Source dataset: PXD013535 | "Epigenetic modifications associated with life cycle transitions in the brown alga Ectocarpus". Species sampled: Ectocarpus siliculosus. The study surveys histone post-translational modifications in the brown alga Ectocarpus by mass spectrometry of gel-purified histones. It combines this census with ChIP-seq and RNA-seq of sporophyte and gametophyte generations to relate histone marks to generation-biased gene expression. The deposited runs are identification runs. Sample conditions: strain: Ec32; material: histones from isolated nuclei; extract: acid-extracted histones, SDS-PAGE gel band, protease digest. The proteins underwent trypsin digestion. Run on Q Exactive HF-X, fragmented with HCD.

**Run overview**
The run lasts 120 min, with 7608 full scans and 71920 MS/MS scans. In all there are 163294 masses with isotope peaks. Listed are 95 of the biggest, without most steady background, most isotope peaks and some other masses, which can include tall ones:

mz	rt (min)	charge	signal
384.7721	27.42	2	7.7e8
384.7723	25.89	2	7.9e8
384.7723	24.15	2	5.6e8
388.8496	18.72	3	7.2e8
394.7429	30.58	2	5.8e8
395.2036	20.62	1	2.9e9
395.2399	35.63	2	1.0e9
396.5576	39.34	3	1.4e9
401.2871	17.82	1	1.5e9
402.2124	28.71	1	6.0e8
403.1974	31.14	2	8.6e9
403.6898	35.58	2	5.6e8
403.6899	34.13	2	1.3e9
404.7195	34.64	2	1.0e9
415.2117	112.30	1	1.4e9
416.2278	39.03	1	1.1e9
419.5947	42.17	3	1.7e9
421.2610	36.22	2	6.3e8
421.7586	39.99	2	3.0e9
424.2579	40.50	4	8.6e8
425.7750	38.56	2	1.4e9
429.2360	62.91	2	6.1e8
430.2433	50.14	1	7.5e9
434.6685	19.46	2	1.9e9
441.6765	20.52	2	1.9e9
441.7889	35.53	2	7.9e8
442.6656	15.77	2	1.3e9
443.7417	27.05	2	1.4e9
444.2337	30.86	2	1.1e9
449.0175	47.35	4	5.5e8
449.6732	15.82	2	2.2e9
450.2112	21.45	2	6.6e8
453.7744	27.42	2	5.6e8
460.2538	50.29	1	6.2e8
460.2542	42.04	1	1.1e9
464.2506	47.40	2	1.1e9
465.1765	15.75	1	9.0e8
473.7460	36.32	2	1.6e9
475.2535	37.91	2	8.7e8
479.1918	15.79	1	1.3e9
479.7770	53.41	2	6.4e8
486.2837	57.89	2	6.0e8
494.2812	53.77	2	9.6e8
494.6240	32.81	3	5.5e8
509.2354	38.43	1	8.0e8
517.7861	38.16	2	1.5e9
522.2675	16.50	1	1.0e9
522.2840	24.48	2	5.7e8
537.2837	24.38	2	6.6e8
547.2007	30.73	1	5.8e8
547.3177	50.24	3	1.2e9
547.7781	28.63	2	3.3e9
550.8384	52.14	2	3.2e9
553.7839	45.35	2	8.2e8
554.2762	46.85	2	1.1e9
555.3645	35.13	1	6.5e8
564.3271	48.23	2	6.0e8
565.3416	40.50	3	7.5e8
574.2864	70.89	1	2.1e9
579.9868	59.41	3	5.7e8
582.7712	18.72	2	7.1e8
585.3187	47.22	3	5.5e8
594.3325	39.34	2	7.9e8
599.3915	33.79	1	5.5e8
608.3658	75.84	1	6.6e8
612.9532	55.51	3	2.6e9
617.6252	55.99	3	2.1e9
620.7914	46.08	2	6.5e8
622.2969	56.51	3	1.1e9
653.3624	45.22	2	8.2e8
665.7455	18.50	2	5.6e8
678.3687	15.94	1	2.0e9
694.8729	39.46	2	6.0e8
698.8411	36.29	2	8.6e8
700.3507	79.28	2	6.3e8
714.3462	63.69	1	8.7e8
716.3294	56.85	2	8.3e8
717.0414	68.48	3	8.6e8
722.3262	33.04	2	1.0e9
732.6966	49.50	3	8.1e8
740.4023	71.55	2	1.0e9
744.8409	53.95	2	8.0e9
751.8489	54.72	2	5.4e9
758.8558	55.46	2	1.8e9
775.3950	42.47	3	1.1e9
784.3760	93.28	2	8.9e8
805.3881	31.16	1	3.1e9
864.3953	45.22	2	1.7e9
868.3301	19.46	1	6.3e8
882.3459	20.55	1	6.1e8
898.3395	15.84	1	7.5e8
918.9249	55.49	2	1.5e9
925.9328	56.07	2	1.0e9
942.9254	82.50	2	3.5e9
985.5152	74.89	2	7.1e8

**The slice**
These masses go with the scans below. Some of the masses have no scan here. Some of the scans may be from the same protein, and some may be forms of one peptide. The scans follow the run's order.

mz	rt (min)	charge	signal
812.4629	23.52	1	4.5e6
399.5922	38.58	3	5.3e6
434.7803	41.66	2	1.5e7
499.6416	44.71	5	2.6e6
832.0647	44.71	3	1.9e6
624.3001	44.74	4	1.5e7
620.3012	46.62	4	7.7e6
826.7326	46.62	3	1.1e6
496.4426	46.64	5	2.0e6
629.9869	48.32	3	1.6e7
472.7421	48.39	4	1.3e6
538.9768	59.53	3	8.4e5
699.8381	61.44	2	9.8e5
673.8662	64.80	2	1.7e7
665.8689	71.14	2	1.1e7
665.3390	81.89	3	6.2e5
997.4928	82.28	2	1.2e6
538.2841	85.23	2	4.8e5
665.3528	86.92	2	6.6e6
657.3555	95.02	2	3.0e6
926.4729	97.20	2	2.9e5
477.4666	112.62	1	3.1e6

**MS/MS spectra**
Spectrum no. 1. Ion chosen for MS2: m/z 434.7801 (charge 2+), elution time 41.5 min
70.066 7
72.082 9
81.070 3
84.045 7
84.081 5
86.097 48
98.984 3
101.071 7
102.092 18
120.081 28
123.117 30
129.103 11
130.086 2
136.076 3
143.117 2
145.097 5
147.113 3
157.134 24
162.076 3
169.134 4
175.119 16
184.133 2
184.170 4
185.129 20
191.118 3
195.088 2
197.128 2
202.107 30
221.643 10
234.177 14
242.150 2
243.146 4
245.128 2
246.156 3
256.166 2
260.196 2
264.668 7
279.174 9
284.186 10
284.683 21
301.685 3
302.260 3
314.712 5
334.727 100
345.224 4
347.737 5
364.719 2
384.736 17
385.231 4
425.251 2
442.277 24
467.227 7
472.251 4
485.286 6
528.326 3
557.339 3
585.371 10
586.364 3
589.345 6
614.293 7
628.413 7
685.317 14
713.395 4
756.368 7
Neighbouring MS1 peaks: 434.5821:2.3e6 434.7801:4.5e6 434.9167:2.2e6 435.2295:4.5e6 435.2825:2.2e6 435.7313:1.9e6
Interpreted peaks: nothing assigned
Sequences that fit: unassigned

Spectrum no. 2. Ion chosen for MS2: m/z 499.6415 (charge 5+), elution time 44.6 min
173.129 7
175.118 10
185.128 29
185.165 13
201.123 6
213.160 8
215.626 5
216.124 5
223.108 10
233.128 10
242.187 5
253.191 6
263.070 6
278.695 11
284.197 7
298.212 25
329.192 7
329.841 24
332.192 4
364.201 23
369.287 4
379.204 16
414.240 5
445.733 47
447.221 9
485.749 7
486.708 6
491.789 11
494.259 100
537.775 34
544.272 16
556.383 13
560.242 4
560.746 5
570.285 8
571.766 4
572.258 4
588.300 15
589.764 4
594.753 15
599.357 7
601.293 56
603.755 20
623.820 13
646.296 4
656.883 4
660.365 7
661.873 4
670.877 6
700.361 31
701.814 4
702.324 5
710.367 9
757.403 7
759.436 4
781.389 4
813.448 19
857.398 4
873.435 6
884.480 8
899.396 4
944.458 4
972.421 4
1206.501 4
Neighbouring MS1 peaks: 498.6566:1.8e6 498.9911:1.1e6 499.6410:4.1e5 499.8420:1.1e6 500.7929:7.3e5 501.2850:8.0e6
Interpreted peaks: 494.259 y(9)(2+) | 445.733 y(8)(2+) | 537.775 y(10)(2+) | 329.841 y(9)(3+) | 364.201 y(7)(2+) | 603.755 b(10)(2+) | 588.300 y(11)(2+) | 594.753 b(10)-H2O(2+) | 175.118 y(1) | 710.367 y(7)-NH3 | 485.749 y(9)-NH3(2+) | 173.129 int(SI-CO) | 329.192 y(3) | 486.708 b(8)(2+) | 873.435 y(8)-NH3 | 263.070 b(2) | 201.123 int(SI) | 560.746 b(9)(2+)+i | 701.814 b(12)-H2O(2+) | 560.242 b(9)(2+) | 1206.501 b(10)
Sequences that fit:
* M[+15.9949]DSEKHIDFSITSPYGQGRPGR 99%
Protein: Uncharacterized protein (Esi_0000_0368, D8LBC1)

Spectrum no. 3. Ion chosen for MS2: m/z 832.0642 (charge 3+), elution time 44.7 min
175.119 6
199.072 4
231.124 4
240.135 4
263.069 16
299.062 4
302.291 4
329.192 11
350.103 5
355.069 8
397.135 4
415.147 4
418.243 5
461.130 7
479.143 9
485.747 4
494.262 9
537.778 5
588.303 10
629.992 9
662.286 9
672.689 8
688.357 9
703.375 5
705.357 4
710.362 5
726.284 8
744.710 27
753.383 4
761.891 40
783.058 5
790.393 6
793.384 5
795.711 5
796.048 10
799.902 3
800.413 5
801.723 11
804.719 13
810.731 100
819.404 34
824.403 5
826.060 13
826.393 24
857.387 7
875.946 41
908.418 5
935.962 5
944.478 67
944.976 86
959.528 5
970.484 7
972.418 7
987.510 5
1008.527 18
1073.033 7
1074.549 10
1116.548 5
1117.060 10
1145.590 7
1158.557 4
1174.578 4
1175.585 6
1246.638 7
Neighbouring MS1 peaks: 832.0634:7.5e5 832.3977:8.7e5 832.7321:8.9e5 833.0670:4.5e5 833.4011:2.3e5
Same neutral mass as scan 2, at another charge and at about the same time. Recurring here: that scan's b(2), y(1), y(3), y(9)(2+), y(10)(2+) and y(11)(2+).
Interpreted peaks: 810.731 prec-CH4SO(3+) | 944.976 y(17)(2+)+i | 944.478 y(17)(2+) | 875.946 y(16)(2+) | 761.891 y(14)(2+) | 819.404 y(15)(2+) | 744.710 y(20)(3+) | 826.393 prec-NH3(3+) | 1008.527 y(18)(2+) | 263.069 b(2) | 826.060 prec-H2O(3+) | 329.192 y(3) | 1074.549 y(10) | 1117.060 y(20)(2+)+i | 588.303 y(11)(2+) | 494.262 y(9)(2+) | 479.143 b(4) | 688.357 y(13)(2+) | 726.284 b(6)-H2O | 1073.033 y(19)(2+) | 970.484 y(9)-NH3 | 461.130 b(4)-H2O | 972.418 b(8) | 857.387 b(7) | 1175.585 y(11) | 175.119 y(1) | 1116.548 y(20)(2+) | 935.962 y(17)-NH3(2+) | 987.510 y(9) | 793.384 b(7)-CH4SO | 350.103 b(3) | 537.778 y(10)(2+) | 710.362 y(7)-NH3 | 199.072 b(2)-CH4SO | 415.147 b(4)-CH4SO | 1158.557 y(11)-NH3 | 753.383 y(14)-NH3(2+) | 485.747 y(9)-NH3(2+)
Sequences that fit:
* M[+15.9949]DSEKHIDFSITSPYGQGRPGR 99%
Protein: Uncharacterized protein (Esi_0000_0368, D8LBC1)

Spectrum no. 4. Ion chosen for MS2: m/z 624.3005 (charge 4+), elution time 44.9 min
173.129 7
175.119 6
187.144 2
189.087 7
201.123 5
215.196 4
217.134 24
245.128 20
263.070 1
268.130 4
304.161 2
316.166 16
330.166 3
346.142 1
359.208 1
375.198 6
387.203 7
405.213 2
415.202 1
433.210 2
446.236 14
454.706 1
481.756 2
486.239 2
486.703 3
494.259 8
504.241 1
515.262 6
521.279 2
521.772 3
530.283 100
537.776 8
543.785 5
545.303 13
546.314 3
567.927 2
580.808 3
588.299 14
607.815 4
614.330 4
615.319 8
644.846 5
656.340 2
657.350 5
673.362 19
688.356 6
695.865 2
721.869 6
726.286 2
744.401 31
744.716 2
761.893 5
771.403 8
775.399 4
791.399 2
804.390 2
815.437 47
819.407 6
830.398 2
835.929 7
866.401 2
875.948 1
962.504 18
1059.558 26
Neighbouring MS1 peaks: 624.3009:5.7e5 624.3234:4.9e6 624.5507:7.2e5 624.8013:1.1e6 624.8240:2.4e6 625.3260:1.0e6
Same neutral mass as scan 2, at another charge and at about the same time. The peaks in common include scan 2's b(2), b(8)(2+), y(1), y(9)(2+), y(10)(2+) and y(11)(2+).
Interpreted peaks: 588.299 y(11)(2+) | 494.259 y(9)(2+) | 537.776 y(10)(2+) | 175.119 y(1) | 688.356 y(13)(2+) | 819.407 y(15)(2+) | 761.893 y(14)(2+) | 644.846 y(12)(2+) | 486.703 b(8)(2+) | 726.286 b(6)-H2O | 744.716 y(20)(3+) | 263.070 b(2) | 875.948 y(16)(2+)
Sequences that fit:
* M[+15.9949]DSEKHIDFSITSPYGQGRPGR 90%
Protein: Uncharacterized protein (Esi_0000_0368, D8LBC1)
Another precursor seems to contribute: STPFAAQVAAER [z=2] - 189.087 b(2) | 304.161 y(2) | 375.198 y(3) | 433.210 b(4) | 446.236 y(4) | 545.303 y(5) | 673.362 y(6) | 744.401 y(7) | 815.437 y(8) | 962.504 y(9) | 1059.558 y(10)

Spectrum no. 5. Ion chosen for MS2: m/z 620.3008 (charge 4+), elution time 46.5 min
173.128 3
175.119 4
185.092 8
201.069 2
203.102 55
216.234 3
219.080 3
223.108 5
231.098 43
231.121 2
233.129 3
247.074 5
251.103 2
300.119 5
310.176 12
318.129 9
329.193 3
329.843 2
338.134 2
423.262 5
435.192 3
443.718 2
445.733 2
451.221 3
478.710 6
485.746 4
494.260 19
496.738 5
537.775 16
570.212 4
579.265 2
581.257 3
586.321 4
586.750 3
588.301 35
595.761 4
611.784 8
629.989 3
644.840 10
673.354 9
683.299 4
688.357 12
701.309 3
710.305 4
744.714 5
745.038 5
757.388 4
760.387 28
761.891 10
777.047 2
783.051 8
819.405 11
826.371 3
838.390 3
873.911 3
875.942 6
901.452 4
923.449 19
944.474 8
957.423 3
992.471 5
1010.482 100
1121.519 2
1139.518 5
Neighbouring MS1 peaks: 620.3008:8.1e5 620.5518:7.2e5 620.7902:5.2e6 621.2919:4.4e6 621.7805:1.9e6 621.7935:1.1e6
Relative to scan 3, this peptide measures about 16.00 Da lighter. Shared peaks include scan 3's y(10)(2+), y(11)(2+), y(13)(2+), y(14)(2+), y(15)(2+), y(16)(2+), y(17)(2+) and y(20)(3+). Moved by the same mass: that scan's b(2) to 247.074.
Interpreted peaks: 588.301 y(11)(2+) | 494.260 y(9)(2+) | 537.775 y(10)(2+) | 688.357 y(13)(2+) | 819.405 y(15)(2+) | 644.840 y(12)(2+) | 761.891 y(14)(2+) | 944.474 y(17)(2+) | 783.051 y(21)(3+) | 478.710 b(8)(2+) | 875.942 y(16)(2+) | 247.074 b(2) | 744.714 y(20)(3+) | 175.119 y(1) | 485.746 y(9)-NH3(2+) | 595.761 b(10)(2+) | 629.989 y(17)(3+) | 329.193 y(3) | 586.750 b(10)-H2O(2+) | 219.080 a(2) | 445.733 y(8)(2+) | 329.843 y(9)(3+)
Sequences that fit:
* MDSEKHIDFSITSPYGQGRPGR 99%
Protein: Uncharacterized protein (Esi_0000_0368, D8LBC1)
Another precursor seems to contribute: TESYSSYIYK [z=2] - 231.098 b(2) | 310.176 y(2) | 318.129 b(3) | 423.262 y(3) | 586.321 y(4) | 673.354 y(5) | 760.387 y(6) | 923.449 y(7) | 1010.482 y(8) | 1139.518 y(9)

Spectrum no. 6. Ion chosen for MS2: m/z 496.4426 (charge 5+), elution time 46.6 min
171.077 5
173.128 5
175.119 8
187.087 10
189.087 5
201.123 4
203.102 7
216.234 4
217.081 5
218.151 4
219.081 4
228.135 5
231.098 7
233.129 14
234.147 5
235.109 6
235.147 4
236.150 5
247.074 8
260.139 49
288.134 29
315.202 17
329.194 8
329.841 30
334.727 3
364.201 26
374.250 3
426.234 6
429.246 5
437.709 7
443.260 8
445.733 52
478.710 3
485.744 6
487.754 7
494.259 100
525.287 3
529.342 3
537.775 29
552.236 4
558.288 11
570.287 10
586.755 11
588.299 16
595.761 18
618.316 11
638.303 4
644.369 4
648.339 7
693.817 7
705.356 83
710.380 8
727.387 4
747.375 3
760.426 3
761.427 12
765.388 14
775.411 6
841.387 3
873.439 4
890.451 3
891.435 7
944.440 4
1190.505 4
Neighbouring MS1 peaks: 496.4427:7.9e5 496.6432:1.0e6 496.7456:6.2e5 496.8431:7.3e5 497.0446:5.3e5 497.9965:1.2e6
The same neutral mass as scan 5, in a different charge state and at about the same time. Recurring here: that scan's b(10)(2+), y(1), y(3), y(8)(2+), y(9)(2+), y(9)(3+), y(10)(2+) and y(11)(2+).
Interpreted peaks: 494.259 y(9)(2+) | 445.733 y(8)(2+) | 329.841 y(9)(3+) | 537.775 y(10)(2+) | 364.201 y(7)(2+) | 595.761 b(10)(2+) | 588.299 y(11)(2+) | 586.755 b(10)-H2O(2+) | 175.119 y(1) | 247.074 b(2) | 329.194 y(3) | 693.817 b(12)-H2O(2+) | 485.744 y(9)-NH3(2+) | 235.109 int(FS) | 189.087 int(TS) | 217.081 int(SE) | 171.077 int(TS-H2O) | 173.128 int(SI-CO) | 873.439 y(8)-NH3 | 219.081 a(2) | 1190.505 b(10) | 201.123 int(SI) | 478.710 b(8)(2+) | 890.451 y(8) | 525.287 y(5)-NH3 | 841.387 b(7)
Sequences that fit:
* MDSEKHIDFSITSPYGQGRPGR 99%
Protein: Uncharacterized protein (Esi_0000_0368, D8LBC1)
Another precursor seems to contribute: TWFDQPAK [z=2] - 218.151 y(2) | 288.134 b(2) | 315.202 y(3) | 443.260 y(4) | 558.288 y(5) | 705.356 y(6) | 891.435 y(7)

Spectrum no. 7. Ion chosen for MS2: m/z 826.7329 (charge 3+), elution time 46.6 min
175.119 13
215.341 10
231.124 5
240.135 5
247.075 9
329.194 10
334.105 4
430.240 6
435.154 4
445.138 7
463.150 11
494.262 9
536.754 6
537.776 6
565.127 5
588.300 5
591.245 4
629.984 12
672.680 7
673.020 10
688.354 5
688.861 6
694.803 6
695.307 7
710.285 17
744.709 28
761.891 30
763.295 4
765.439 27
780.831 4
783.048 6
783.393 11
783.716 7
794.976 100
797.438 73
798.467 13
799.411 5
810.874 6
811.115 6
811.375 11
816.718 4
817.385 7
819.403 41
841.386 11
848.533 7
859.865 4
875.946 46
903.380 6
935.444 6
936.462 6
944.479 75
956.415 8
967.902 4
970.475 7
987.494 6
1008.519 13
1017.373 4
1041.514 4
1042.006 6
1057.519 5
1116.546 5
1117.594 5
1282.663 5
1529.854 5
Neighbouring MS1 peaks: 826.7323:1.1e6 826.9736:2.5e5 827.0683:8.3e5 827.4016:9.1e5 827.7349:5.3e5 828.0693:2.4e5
The same neutral mass as scan 6, in a different charge state and at about the same time. Recurring here: that scan's b(2), b(7), y(1), y(3), y(9)(2+), y(10)(2+) and y(11)(2+).
Interpreted peaks: 944.479 y(17)(2+) | 875.946 y(16)(2+) | 819.403 y(15)(2+) | 761.891 y(14)(2+) | 744.709 y(20)(3+) | 175.119 y(1) | 1008.519 y(18)(2+) | 841.386 b(7) | 463.150 b(4) | 329.194 y(3) | 247.075 b(2) | 494.262 y(9)(2+) | 956.415 b(8) | 445.138 b(4)-H2O | 537.776 y(10)(2+) | 783.048 y(21)(3+) | 688.861 y(13)(2+)+i | 688.354 y(13)(2+) | 1057.519 y(10)-NH3 | 588.300 y(11)(2+) | 334.105 b(3) | 591.245 b(5) | 435.154 a(4)
Sequences that fit:
* MDSEKHIDFSITSPYGQGRPGR 99%
Protein: Uncharacterized protein (Esi_0000_0368, D8LBC1)

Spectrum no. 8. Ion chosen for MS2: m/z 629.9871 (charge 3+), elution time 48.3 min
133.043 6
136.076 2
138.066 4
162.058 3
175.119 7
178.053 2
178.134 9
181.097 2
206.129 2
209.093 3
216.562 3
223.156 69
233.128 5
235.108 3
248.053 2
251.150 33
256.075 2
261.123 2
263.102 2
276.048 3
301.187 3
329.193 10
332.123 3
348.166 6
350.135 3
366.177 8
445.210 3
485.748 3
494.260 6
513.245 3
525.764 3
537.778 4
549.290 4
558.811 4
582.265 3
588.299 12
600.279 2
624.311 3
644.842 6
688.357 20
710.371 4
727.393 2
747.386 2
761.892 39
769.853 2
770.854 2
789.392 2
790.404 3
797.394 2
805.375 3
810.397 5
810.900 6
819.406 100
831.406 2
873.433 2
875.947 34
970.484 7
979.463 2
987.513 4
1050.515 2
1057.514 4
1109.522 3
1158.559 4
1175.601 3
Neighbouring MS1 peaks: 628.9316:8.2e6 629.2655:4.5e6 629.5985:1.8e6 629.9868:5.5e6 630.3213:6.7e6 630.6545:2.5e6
Relative to scan 5, the neutral mass is about 590.23 Da lighter. Shared peaks include that scan's y(9)(2+), y(10)(2+), y(11)(2+), y(12)(2+), y(13)(2+), y(14)(2+), y(15)(2+) and y(16)(2+).
Interpreted peaks: 819.406 y(15)(2+) | 223.156 a(2) | 761.892 y(14)(2+) | 875.947 y(16)(2+) | 251.150 b(2) | 688.357 y(13)(2+) | 588.299 y(11)(2+) | 329.193 y(3) | 366.177 b(3) | 175.119 y(1) | 970.484 y(9)-NH3 | 494.260 y(9)(2+) | 348.166 b(3)-H2O | 810.900 y(15)-NH3(2+) | 644.842 y(12)(2+) | 233.128 int(PY-CO) | 810.397 y(15)-H2O(2+) | 537.778 y(10)(2+) | 987.513 y(9) | 710.371 y(7)-NH3 | 1057.514 y(10)-NH3 | 1158.559 y(11)-NH3 | 350.135 int(DFS) | 513.245 b(4) | 332.123 int(DFS-H2O) | 624.311 prec-NH3(3+) | 1175.601 y(11) | 485.748 y(9)-NH3(2+) | 235.108 int(FS) | 582.265 b(5)-H2O | 136.076 Imm-Y | 263.102 int(DF) | 600.279 b(5) | 727.393 y(7) | 261.123 int(PY) | 873.433 y(8)-NH3
Sequences that fit:
* HIDFSITSPYGQGRPGR 99%
Protein: Uncharacterized protein (Esi_0000_0368, D8LBC1)

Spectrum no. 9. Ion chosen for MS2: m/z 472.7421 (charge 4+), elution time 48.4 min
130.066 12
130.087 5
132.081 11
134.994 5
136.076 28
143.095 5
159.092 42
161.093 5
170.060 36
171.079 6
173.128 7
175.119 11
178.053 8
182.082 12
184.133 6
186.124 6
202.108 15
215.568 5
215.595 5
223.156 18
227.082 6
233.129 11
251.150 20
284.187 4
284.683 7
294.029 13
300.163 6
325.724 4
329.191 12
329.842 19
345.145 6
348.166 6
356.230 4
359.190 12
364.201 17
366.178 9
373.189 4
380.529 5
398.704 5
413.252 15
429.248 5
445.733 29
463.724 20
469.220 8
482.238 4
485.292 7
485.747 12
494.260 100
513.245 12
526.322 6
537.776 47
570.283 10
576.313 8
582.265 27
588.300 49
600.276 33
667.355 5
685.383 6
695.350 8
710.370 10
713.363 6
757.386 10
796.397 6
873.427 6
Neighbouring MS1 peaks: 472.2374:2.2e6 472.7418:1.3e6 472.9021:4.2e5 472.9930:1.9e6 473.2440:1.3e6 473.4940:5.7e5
Same neutral mass as scan 8, at another charge and at about the same time. Recurring here: that scan's b(3), b(4), b(5), y(1), y(3), y(9)(2+), y(10)(2+) and y(11)(2+).
Interpreted peaks: 494.260 y(9)(2+) | 588.300 y(11)(2+) | 537.776 y(10)(2+) | 600.276 b(5) | 445.733 y(8)(2+) | 136.076 Imm-Y | 582.265 b(5)-H2O | 251.150 b(2) | 329.842 y(9)(3+) | 223.156 a(2) | 364.201 y(7)(2+) | 485.747 y(9)-NH3(2+) | 513.245 b(4) | 329.191 y(3) | 175.119 y(1) | 710.370 y(7)-NH3 | 366.178 b(3) | 695.350 b(6)-H2O | 485.292 y(4) | 713.363 b(6) | 348.166 b(3)-H2O | 796.397 b(7)-H2O | 873.427 y(8)-NH3 | 398.704 b(7)-H2O(2+)
Sequences that fit:
* HIDFSITSPYGQGRPGR 99%
Protein: Uncharacterized protein (Esi_0000_0368, D8LBC1)

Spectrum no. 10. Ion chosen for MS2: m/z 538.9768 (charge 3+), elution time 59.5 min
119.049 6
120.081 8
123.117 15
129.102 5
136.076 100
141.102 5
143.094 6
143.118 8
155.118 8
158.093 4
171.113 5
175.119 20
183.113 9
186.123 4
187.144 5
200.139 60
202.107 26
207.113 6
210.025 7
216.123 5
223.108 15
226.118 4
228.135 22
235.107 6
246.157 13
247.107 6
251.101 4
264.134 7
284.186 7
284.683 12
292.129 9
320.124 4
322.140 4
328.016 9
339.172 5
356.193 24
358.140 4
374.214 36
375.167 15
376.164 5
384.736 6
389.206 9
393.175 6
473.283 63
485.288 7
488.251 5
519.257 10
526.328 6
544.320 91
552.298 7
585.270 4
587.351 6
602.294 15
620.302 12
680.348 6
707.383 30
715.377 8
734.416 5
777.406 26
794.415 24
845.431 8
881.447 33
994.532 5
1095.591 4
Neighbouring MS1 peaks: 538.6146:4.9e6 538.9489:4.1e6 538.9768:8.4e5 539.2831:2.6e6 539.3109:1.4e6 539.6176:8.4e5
Interpreted peaks: 777.406 y(6) | 175.119 y(1) | 389.206 y(6)(2+) | 120.081 Imm-F | 552.298 y(4) | 526.328 b(5) | 680.348 y(5) | 129.102 a(2) | 158.093 y(1)-NH3
Sequences that fit:
* VGKQLVNVPQFMVR 80%
Protein: Uncharacterized protein (Esi_0000_0368, D8LBC1), if the peptide is right

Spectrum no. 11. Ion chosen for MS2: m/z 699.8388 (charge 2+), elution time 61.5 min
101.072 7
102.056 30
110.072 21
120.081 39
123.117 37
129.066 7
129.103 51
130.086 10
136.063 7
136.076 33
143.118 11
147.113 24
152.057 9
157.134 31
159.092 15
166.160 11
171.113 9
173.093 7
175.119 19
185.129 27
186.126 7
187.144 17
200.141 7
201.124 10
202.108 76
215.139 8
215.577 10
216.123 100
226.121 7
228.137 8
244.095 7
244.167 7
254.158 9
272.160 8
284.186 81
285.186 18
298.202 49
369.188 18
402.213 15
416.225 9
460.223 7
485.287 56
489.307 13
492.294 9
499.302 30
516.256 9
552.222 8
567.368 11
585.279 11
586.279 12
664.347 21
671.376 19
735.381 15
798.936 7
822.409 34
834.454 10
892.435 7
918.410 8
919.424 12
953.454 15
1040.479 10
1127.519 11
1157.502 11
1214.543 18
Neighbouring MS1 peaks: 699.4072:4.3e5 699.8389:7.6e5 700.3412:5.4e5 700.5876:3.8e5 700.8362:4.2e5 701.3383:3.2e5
Interpreted peaks: 120.081 Imm-F | 822.409 y(8) | 157.134 a(2) | 185.129 b(2) | 664.347 y(6) | 175.119 y(1) | 1214.543 y(12) | 735.381 y(7) | 953.454 y(9) | 1127.519 y(11) | 1040.479 y(10) | 492.294 y(4) | 272.160 b(3) | 244.167 a(3) | 244.095 int(AGD)
Sequences that fit:
* ALSSSMSAGDFLGR 99%
Protein: Polymer-forming cytoskeletal protein (Esi_0006_0137, D8LQJ1)

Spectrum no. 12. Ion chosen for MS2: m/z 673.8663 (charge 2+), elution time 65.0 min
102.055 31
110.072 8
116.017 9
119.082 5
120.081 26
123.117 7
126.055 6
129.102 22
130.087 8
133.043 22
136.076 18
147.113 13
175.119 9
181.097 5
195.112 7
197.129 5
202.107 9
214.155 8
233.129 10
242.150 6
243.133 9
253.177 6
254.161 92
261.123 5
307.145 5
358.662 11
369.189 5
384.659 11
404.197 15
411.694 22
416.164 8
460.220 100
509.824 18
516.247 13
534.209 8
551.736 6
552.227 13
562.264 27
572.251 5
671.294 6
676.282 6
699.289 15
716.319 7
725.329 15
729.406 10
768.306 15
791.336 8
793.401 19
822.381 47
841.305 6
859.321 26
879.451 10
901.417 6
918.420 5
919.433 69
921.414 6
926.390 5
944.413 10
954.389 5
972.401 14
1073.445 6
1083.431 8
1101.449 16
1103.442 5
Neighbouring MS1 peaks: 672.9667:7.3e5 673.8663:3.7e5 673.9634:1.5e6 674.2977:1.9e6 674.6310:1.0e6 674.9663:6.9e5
Interpreted peaks: 120.081 Imm-F | 793.401 y(6) | 404.197 y(3)-NH3 | 729.406 y(6)-CH4SO | 175.119 y(1) | 214.155 a(2) | 242.150 b(2)
Sequences that fit:
* QLVNVPQFM[+15.9949]VR 90%
Protein: Uncharacterized protein (Esi_0000_0368, D8LBC1)

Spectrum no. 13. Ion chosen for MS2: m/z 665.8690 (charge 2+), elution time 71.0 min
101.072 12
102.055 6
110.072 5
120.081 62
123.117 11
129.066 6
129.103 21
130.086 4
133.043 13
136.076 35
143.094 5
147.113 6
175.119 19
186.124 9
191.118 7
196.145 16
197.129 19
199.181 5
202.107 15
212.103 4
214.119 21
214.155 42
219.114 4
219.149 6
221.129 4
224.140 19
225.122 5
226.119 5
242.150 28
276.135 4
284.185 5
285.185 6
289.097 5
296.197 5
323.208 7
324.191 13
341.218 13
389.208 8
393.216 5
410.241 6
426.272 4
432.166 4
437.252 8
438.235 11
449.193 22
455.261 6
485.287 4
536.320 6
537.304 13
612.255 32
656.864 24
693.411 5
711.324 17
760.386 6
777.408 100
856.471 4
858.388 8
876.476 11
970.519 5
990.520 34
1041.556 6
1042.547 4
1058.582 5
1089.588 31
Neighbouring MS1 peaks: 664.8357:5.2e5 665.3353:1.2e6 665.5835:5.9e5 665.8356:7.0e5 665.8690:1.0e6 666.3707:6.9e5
Against scan 12, the neutral mass is about 15.99 Da lighter. The peaks in common include that scan's b(2) and y(1). Shifted by that mass: that scan's y(6) to 777.408.
Interpreted peaks: 777.408 y(6) | 120.081 Imm-F | 214.155 a(2) | 990.520 y(8) | 1089.588 y(9) | 242.150 b(2) | 656.864 prec-H2O(2+) | 214.119 int(VN) | 197.129 int(VP) | 175.119 y(1) | 224.140 b(2)-H2O | 537.304 b(5)-NH3 | 341.218 b(3) | 324.191 b(3)-NH3 | 101.072 a(1) | 438.235 b(4)-NH3 | 876.476 y(7) | 186.124 int(VN-CO) | 437.252 b(4)-H2O | 389.208 y(6)(2+) | 323.208 b(3)-H2O | 455.261 b(4) | 410.241 int(VNVP) | 760.386 y(6)-NH3 | 536.320 b(5)-H2O | 225.122 b(2)-NH3 | 226.119 int(PQ) | 276.135 int(QF) | 426.272 int(LVNV)
Sequences that fit:
* QLVNVPQFMVR 99%
Protein: Uncharacterized protein (Esi_0000_0368, D8LBC1)

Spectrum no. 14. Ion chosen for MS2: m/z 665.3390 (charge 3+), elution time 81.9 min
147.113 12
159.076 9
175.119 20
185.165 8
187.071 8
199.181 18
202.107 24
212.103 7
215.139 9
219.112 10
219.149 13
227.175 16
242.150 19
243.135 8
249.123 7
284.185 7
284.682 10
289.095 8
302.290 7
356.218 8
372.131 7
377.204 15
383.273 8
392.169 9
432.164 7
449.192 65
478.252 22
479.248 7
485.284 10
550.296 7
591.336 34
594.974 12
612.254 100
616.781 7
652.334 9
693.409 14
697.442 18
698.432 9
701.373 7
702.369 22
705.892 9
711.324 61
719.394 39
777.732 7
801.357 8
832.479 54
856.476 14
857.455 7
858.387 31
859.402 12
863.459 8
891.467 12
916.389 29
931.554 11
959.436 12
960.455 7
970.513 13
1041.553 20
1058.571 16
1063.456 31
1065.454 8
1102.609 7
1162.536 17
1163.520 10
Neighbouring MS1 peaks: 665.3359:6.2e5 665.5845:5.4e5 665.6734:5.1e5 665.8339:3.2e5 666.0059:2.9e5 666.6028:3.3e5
Interpreted peaks: 832.479 y(7) | 719.394 y(6) | 591.336 y(5) | 1063.456 b(9) | 916.389 b(8) | 702.369 y(6)-NH3 | 478.252 y(4) | 1162.536 b(10) | 377.204 y(3) | 147.113 y(1) | 931.554 y(8) | 159.076 a(2) | 187.071 b(2) | 801.357 b(7)
Sequences that fit:
* GEDEKELDFVLQLTTEK 99%
Protein: Uncharacterized protein (Esi_0000_0368, D8LBC1)

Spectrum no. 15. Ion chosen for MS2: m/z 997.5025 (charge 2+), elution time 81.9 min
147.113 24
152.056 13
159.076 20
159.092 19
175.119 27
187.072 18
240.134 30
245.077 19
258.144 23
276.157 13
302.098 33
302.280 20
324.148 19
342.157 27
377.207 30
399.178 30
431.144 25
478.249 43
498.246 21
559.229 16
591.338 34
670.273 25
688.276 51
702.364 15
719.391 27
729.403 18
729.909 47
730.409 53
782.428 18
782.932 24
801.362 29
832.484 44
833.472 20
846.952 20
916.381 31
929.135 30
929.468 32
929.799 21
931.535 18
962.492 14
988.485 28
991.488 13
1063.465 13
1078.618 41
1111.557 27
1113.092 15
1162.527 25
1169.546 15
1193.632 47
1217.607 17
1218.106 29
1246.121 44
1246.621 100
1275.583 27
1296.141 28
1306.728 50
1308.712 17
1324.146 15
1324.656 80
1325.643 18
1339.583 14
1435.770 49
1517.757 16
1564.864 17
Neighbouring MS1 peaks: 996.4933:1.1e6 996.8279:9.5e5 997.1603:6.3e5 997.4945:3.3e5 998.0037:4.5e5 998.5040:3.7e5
Same neutral mass as scan 14, in a different charge state and at about the same time. Shared peaks include that scan's b(10), y(1), y(3), y(4), y(5), y(6), y(7) and y(8).
Interpreted peaks: 688.276 b(6) | 1306.728 y(11) | 1435.770 y(12) | 1193.632 y(10) | 832.484 y(7) | 478.249 y(4) | 1078.618 y(9) | 591.338 y(5) | 302.098 b(3) | 916.381 b(8) | 377.207 y(3) | 801.362 b(7) | 988.485 prec-H2O(2+) | 719.391 y(6) | 670.273 b(6)-H2O | 1162.527 b(10) | 431.144 b(4) | 782.932 y(13)(2+)+i | 147.113 y(1) | 258.144 y(2)-H2O | 159.076 a(2) | 846.952 y(14)(2+) | 245.077 int(ED) | 931.535 y(8) | 782.428 y(13)(2+) | 187.072 b(2) | 559.229 b(5) | 702.364 y(6)-NH3 | 1063.465 b(9) | 276.157 y(2)
Sequences that fit:
* GEDEKELDFVLQLTTEK 99%
Protein: Uncharacterized protein (Esi_0000_0368, D8LBC1)

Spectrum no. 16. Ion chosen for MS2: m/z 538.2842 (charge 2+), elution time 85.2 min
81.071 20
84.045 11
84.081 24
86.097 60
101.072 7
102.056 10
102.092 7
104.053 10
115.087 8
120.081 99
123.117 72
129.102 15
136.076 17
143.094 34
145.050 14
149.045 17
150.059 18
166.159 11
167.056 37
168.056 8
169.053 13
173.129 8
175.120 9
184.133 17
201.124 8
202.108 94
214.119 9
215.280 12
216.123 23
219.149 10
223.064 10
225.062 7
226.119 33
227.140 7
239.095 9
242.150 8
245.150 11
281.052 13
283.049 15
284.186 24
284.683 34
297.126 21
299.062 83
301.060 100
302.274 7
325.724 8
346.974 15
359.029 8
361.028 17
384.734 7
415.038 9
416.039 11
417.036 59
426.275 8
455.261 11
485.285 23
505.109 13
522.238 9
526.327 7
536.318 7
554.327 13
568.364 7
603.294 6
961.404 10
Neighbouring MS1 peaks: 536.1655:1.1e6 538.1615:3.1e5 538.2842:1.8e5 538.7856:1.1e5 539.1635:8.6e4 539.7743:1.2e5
Compared with scan 13, this peptide measures about 255.17 Da lighter. Recurring here: scan 13's b(2) and b(4). Moved by the same mass: scan 13's y(6) to 522.238 (y(4) here).
Interpreted peaks: 120.081 Imm-F | 86.097 Imm-L/I | 297.126 y(2) | 150.059 y(1) | 554.327 b(5) | 84.045 Imm-Q-NH3 | 455.261 b(4) | 104.053 Imm-M | 522.238 y(4) | 242.150 b(2) | 536.318 b(5)-H2O | 101.072 a(1)
Sequences that fit:
* QLVNVPQFM 70%
Protein: Uncharacterized protein (Esi_0000_0368, D8LBC1), if the peptide is right

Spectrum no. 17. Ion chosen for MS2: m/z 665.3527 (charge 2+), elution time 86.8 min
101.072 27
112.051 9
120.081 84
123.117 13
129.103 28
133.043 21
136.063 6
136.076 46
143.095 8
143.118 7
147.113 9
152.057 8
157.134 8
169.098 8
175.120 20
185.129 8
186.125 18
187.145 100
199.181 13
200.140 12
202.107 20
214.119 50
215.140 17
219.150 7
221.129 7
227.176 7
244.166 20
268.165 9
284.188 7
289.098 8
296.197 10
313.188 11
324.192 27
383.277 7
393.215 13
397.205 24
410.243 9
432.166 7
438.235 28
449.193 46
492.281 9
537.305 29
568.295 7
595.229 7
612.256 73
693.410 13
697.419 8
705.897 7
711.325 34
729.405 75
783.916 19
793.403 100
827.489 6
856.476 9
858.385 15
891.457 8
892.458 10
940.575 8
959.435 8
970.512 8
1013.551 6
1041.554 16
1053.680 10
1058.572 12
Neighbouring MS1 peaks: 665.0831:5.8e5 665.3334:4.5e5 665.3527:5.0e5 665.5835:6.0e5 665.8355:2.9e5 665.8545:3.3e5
Interpreted peaks: 793.403 y(6) | 120.081 Imm-F | 729.405 y(6)-CH4SO | 537.305 b(5) | 438.235 b(4) | 324.192 b(3) | 101.072 Imm-Q | 397.205 y(6)(2+) | 175.120 y(1) | 313.188 int(VNV) | 296.197 a(3) | 410.243 a(4) | 568.295 y(4)
Sequences that fit:
* [-17.0265]-QLVNVPQFM[+15.9949]VR 99%
Protein: Uncharacterized protein (Esi_0000_0368, D8LBC1)

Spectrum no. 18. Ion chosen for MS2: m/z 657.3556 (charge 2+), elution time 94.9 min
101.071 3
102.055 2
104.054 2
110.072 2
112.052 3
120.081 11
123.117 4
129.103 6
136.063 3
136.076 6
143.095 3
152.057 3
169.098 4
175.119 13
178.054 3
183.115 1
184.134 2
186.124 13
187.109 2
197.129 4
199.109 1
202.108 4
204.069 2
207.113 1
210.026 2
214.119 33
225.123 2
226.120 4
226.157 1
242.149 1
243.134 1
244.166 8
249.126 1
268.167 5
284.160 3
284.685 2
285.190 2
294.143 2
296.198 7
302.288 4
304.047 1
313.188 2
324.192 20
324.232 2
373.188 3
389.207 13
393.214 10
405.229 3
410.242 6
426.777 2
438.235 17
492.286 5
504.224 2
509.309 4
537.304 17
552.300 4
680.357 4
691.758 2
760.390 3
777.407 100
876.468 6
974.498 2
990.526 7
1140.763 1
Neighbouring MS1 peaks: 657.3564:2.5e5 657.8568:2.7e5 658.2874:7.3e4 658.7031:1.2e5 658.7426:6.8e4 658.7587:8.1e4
Against scan 17, this peptide measures about 15.99 Da lighter. Recurring here: scan 17's b(3), b(4), b(5) and y(1). Shifted by that mass, divided by the ion's charge: that scan's y(4) to 552.300, y(6) to 777.407, y(6)(2+) to 389.207.
Interpreted peaks: 777.407 y(6) | 214.119 int(VN) | 324.192 b(3) | 537.304 b(5) | 438.235 b(4) | 175.119 y(1) | 186.124 int(VN-CO) | 389.207 y(6)(2+) | 120.081 Imm-F | 296.198 a(3) | 990.526 y(8) | 876.468 y(7) | 410.242 a(4) | 552.300 y(4) | 226.120 int(PQ) | 509.309 a(5) | 197.129 a(2) | 680.357 y(5) | 373.188 int(PQF) | 760.390 y(6)-NH3 | 101.071 Imm-Q | 405.229 y(3) | 104.054 Imm-M | 313.188 int(VNV) | 225.123 b(2) | 207.113 b(2)-H2O
Sequences that fit:
* [-17.0265]-QLVNVPQFMVR 99%
Protein: Uncharacterized protein (Esi_0000_0368, D8LBC1)

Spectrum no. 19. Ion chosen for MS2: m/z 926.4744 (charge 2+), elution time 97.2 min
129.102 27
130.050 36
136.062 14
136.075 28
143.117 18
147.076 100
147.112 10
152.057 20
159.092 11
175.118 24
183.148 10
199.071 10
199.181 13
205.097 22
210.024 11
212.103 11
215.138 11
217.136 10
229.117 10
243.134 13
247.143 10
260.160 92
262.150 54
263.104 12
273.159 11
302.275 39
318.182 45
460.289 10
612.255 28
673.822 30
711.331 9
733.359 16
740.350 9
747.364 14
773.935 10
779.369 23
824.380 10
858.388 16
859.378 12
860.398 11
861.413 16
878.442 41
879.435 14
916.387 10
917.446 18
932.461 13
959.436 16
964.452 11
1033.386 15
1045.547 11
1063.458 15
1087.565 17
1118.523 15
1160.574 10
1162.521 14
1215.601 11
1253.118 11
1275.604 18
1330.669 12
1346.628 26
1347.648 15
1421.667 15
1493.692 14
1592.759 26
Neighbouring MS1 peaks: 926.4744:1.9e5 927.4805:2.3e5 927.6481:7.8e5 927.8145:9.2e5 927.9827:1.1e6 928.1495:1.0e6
Interpreted peaks: 147.076 y(1) | 260.160 y(2) | 318.182 b(3) | 130.050 y(1)-NH3 | 673.822 b(12)(2+) | 1592.759 b(14) | 1346.628 b(12) | 205.097 b(2) | 917.446 prec-H2O(2+) | 861.413 b(8) | 1118.523 b(10) | 1421.667 y(12) | 1347.648 y(11)-NH3 | 1493.692 b(13) | 747.364 b(13)(2+) | 243.134 y(2)-NH3 | 711.331 y(12)(2+)
Sequences that fit:
* FGLLGEDEKELDFVLQ 99%
Protein: Uncharacterized protein (Esi_0000_0368, D8LBC1)

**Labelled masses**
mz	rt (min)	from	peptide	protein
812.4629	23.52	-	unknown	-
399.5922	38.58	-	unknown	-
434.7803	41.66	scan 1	unknown	-
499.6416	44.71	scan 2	M[+15.9949]DSEKHIDFSITSPYGQGRPGR	Uncharacterized protein (D8LBC1)
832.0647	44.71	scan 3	M[+15.9949]DSEKHIDFSITSPYGQGRPGR	Uncharacterized protein (D8LBC1)
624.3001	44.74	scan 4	M[+15.9949]DSEKHIDFSITSPYGQGRPGR	Uncharacterized protein (D8LBC1)
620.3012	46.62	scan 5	MDSEKHIDFSITSPYGQGRPGR	Uncharacterized protein (D8LBC1)
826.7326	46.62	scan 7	MDSEKHIDFSITSPYGQGRPGR	Uncharacterized protein (D8LBC1)
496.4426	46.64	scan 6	MDSEKHIDFSITSPYGQGRPGR	Uncharacterized protein (D8LBC1)
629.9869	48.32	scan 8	HIDFSITSPYGQGRPGR	Uncharacterized protein (D8LBC1)
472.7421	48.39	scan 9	HIDFSITSPYGQGRPGR	Uncharacterized protein (D8LBC1)
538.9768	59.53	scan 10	VGKQLVNVPQFMVR (uncertain)	Uncharacterized protein (D8LBC1), if the peptide is right
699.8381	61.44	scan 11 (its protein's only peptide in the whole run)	ALSSSMSAGDFLGR	Polymer-forming cytoskeletal protein (D8LQJ1) (rests on one peptide)
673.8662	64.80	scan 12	QLVNVPQFM[+15.9949]VR	Uncharacterized protein (D8LBC1)
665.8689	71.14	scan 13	QLVNVPQFMVR	Uncharacterized protein (D8LBC1)
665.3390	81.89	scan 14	GEDEKELDFVLQLTTEK	Uncharacterized protein (D8LBC1)
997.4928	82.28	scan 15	GEDEKELDFVLQLTTEK	Uncharacterized protein (D8LBC1)
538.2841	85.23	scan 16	QLVNVPQFM (uncertain)	Uncharacterized protein (D8LBC1), if the peptide is right
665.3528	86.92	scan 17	[-17.0265]-QLVNVPQFM[+15.9949]VR	Uncharacterized protein (D8LBC1)
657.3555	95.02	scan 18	[-17.0265]-QLVNVPQFMVR	Uncharacterized protein (D8LBC1)
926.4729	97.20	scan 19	FGLLGEDEKELDFVLQ	Uncharacterized protein (D8LBC1)
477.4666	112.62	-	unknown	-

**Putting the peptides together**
- Scans 2, 3, 4, 5, 6, 7, 8, 9, 12, 13, 14, 15, 17, 18 and 19: 5 peptides of Uncharacterized protein (Esi_0000_0368, D8LBC1). These scans cover residues 85-105 and 141-173 of its 194 residues. Scans 10 and 16 may belong here too.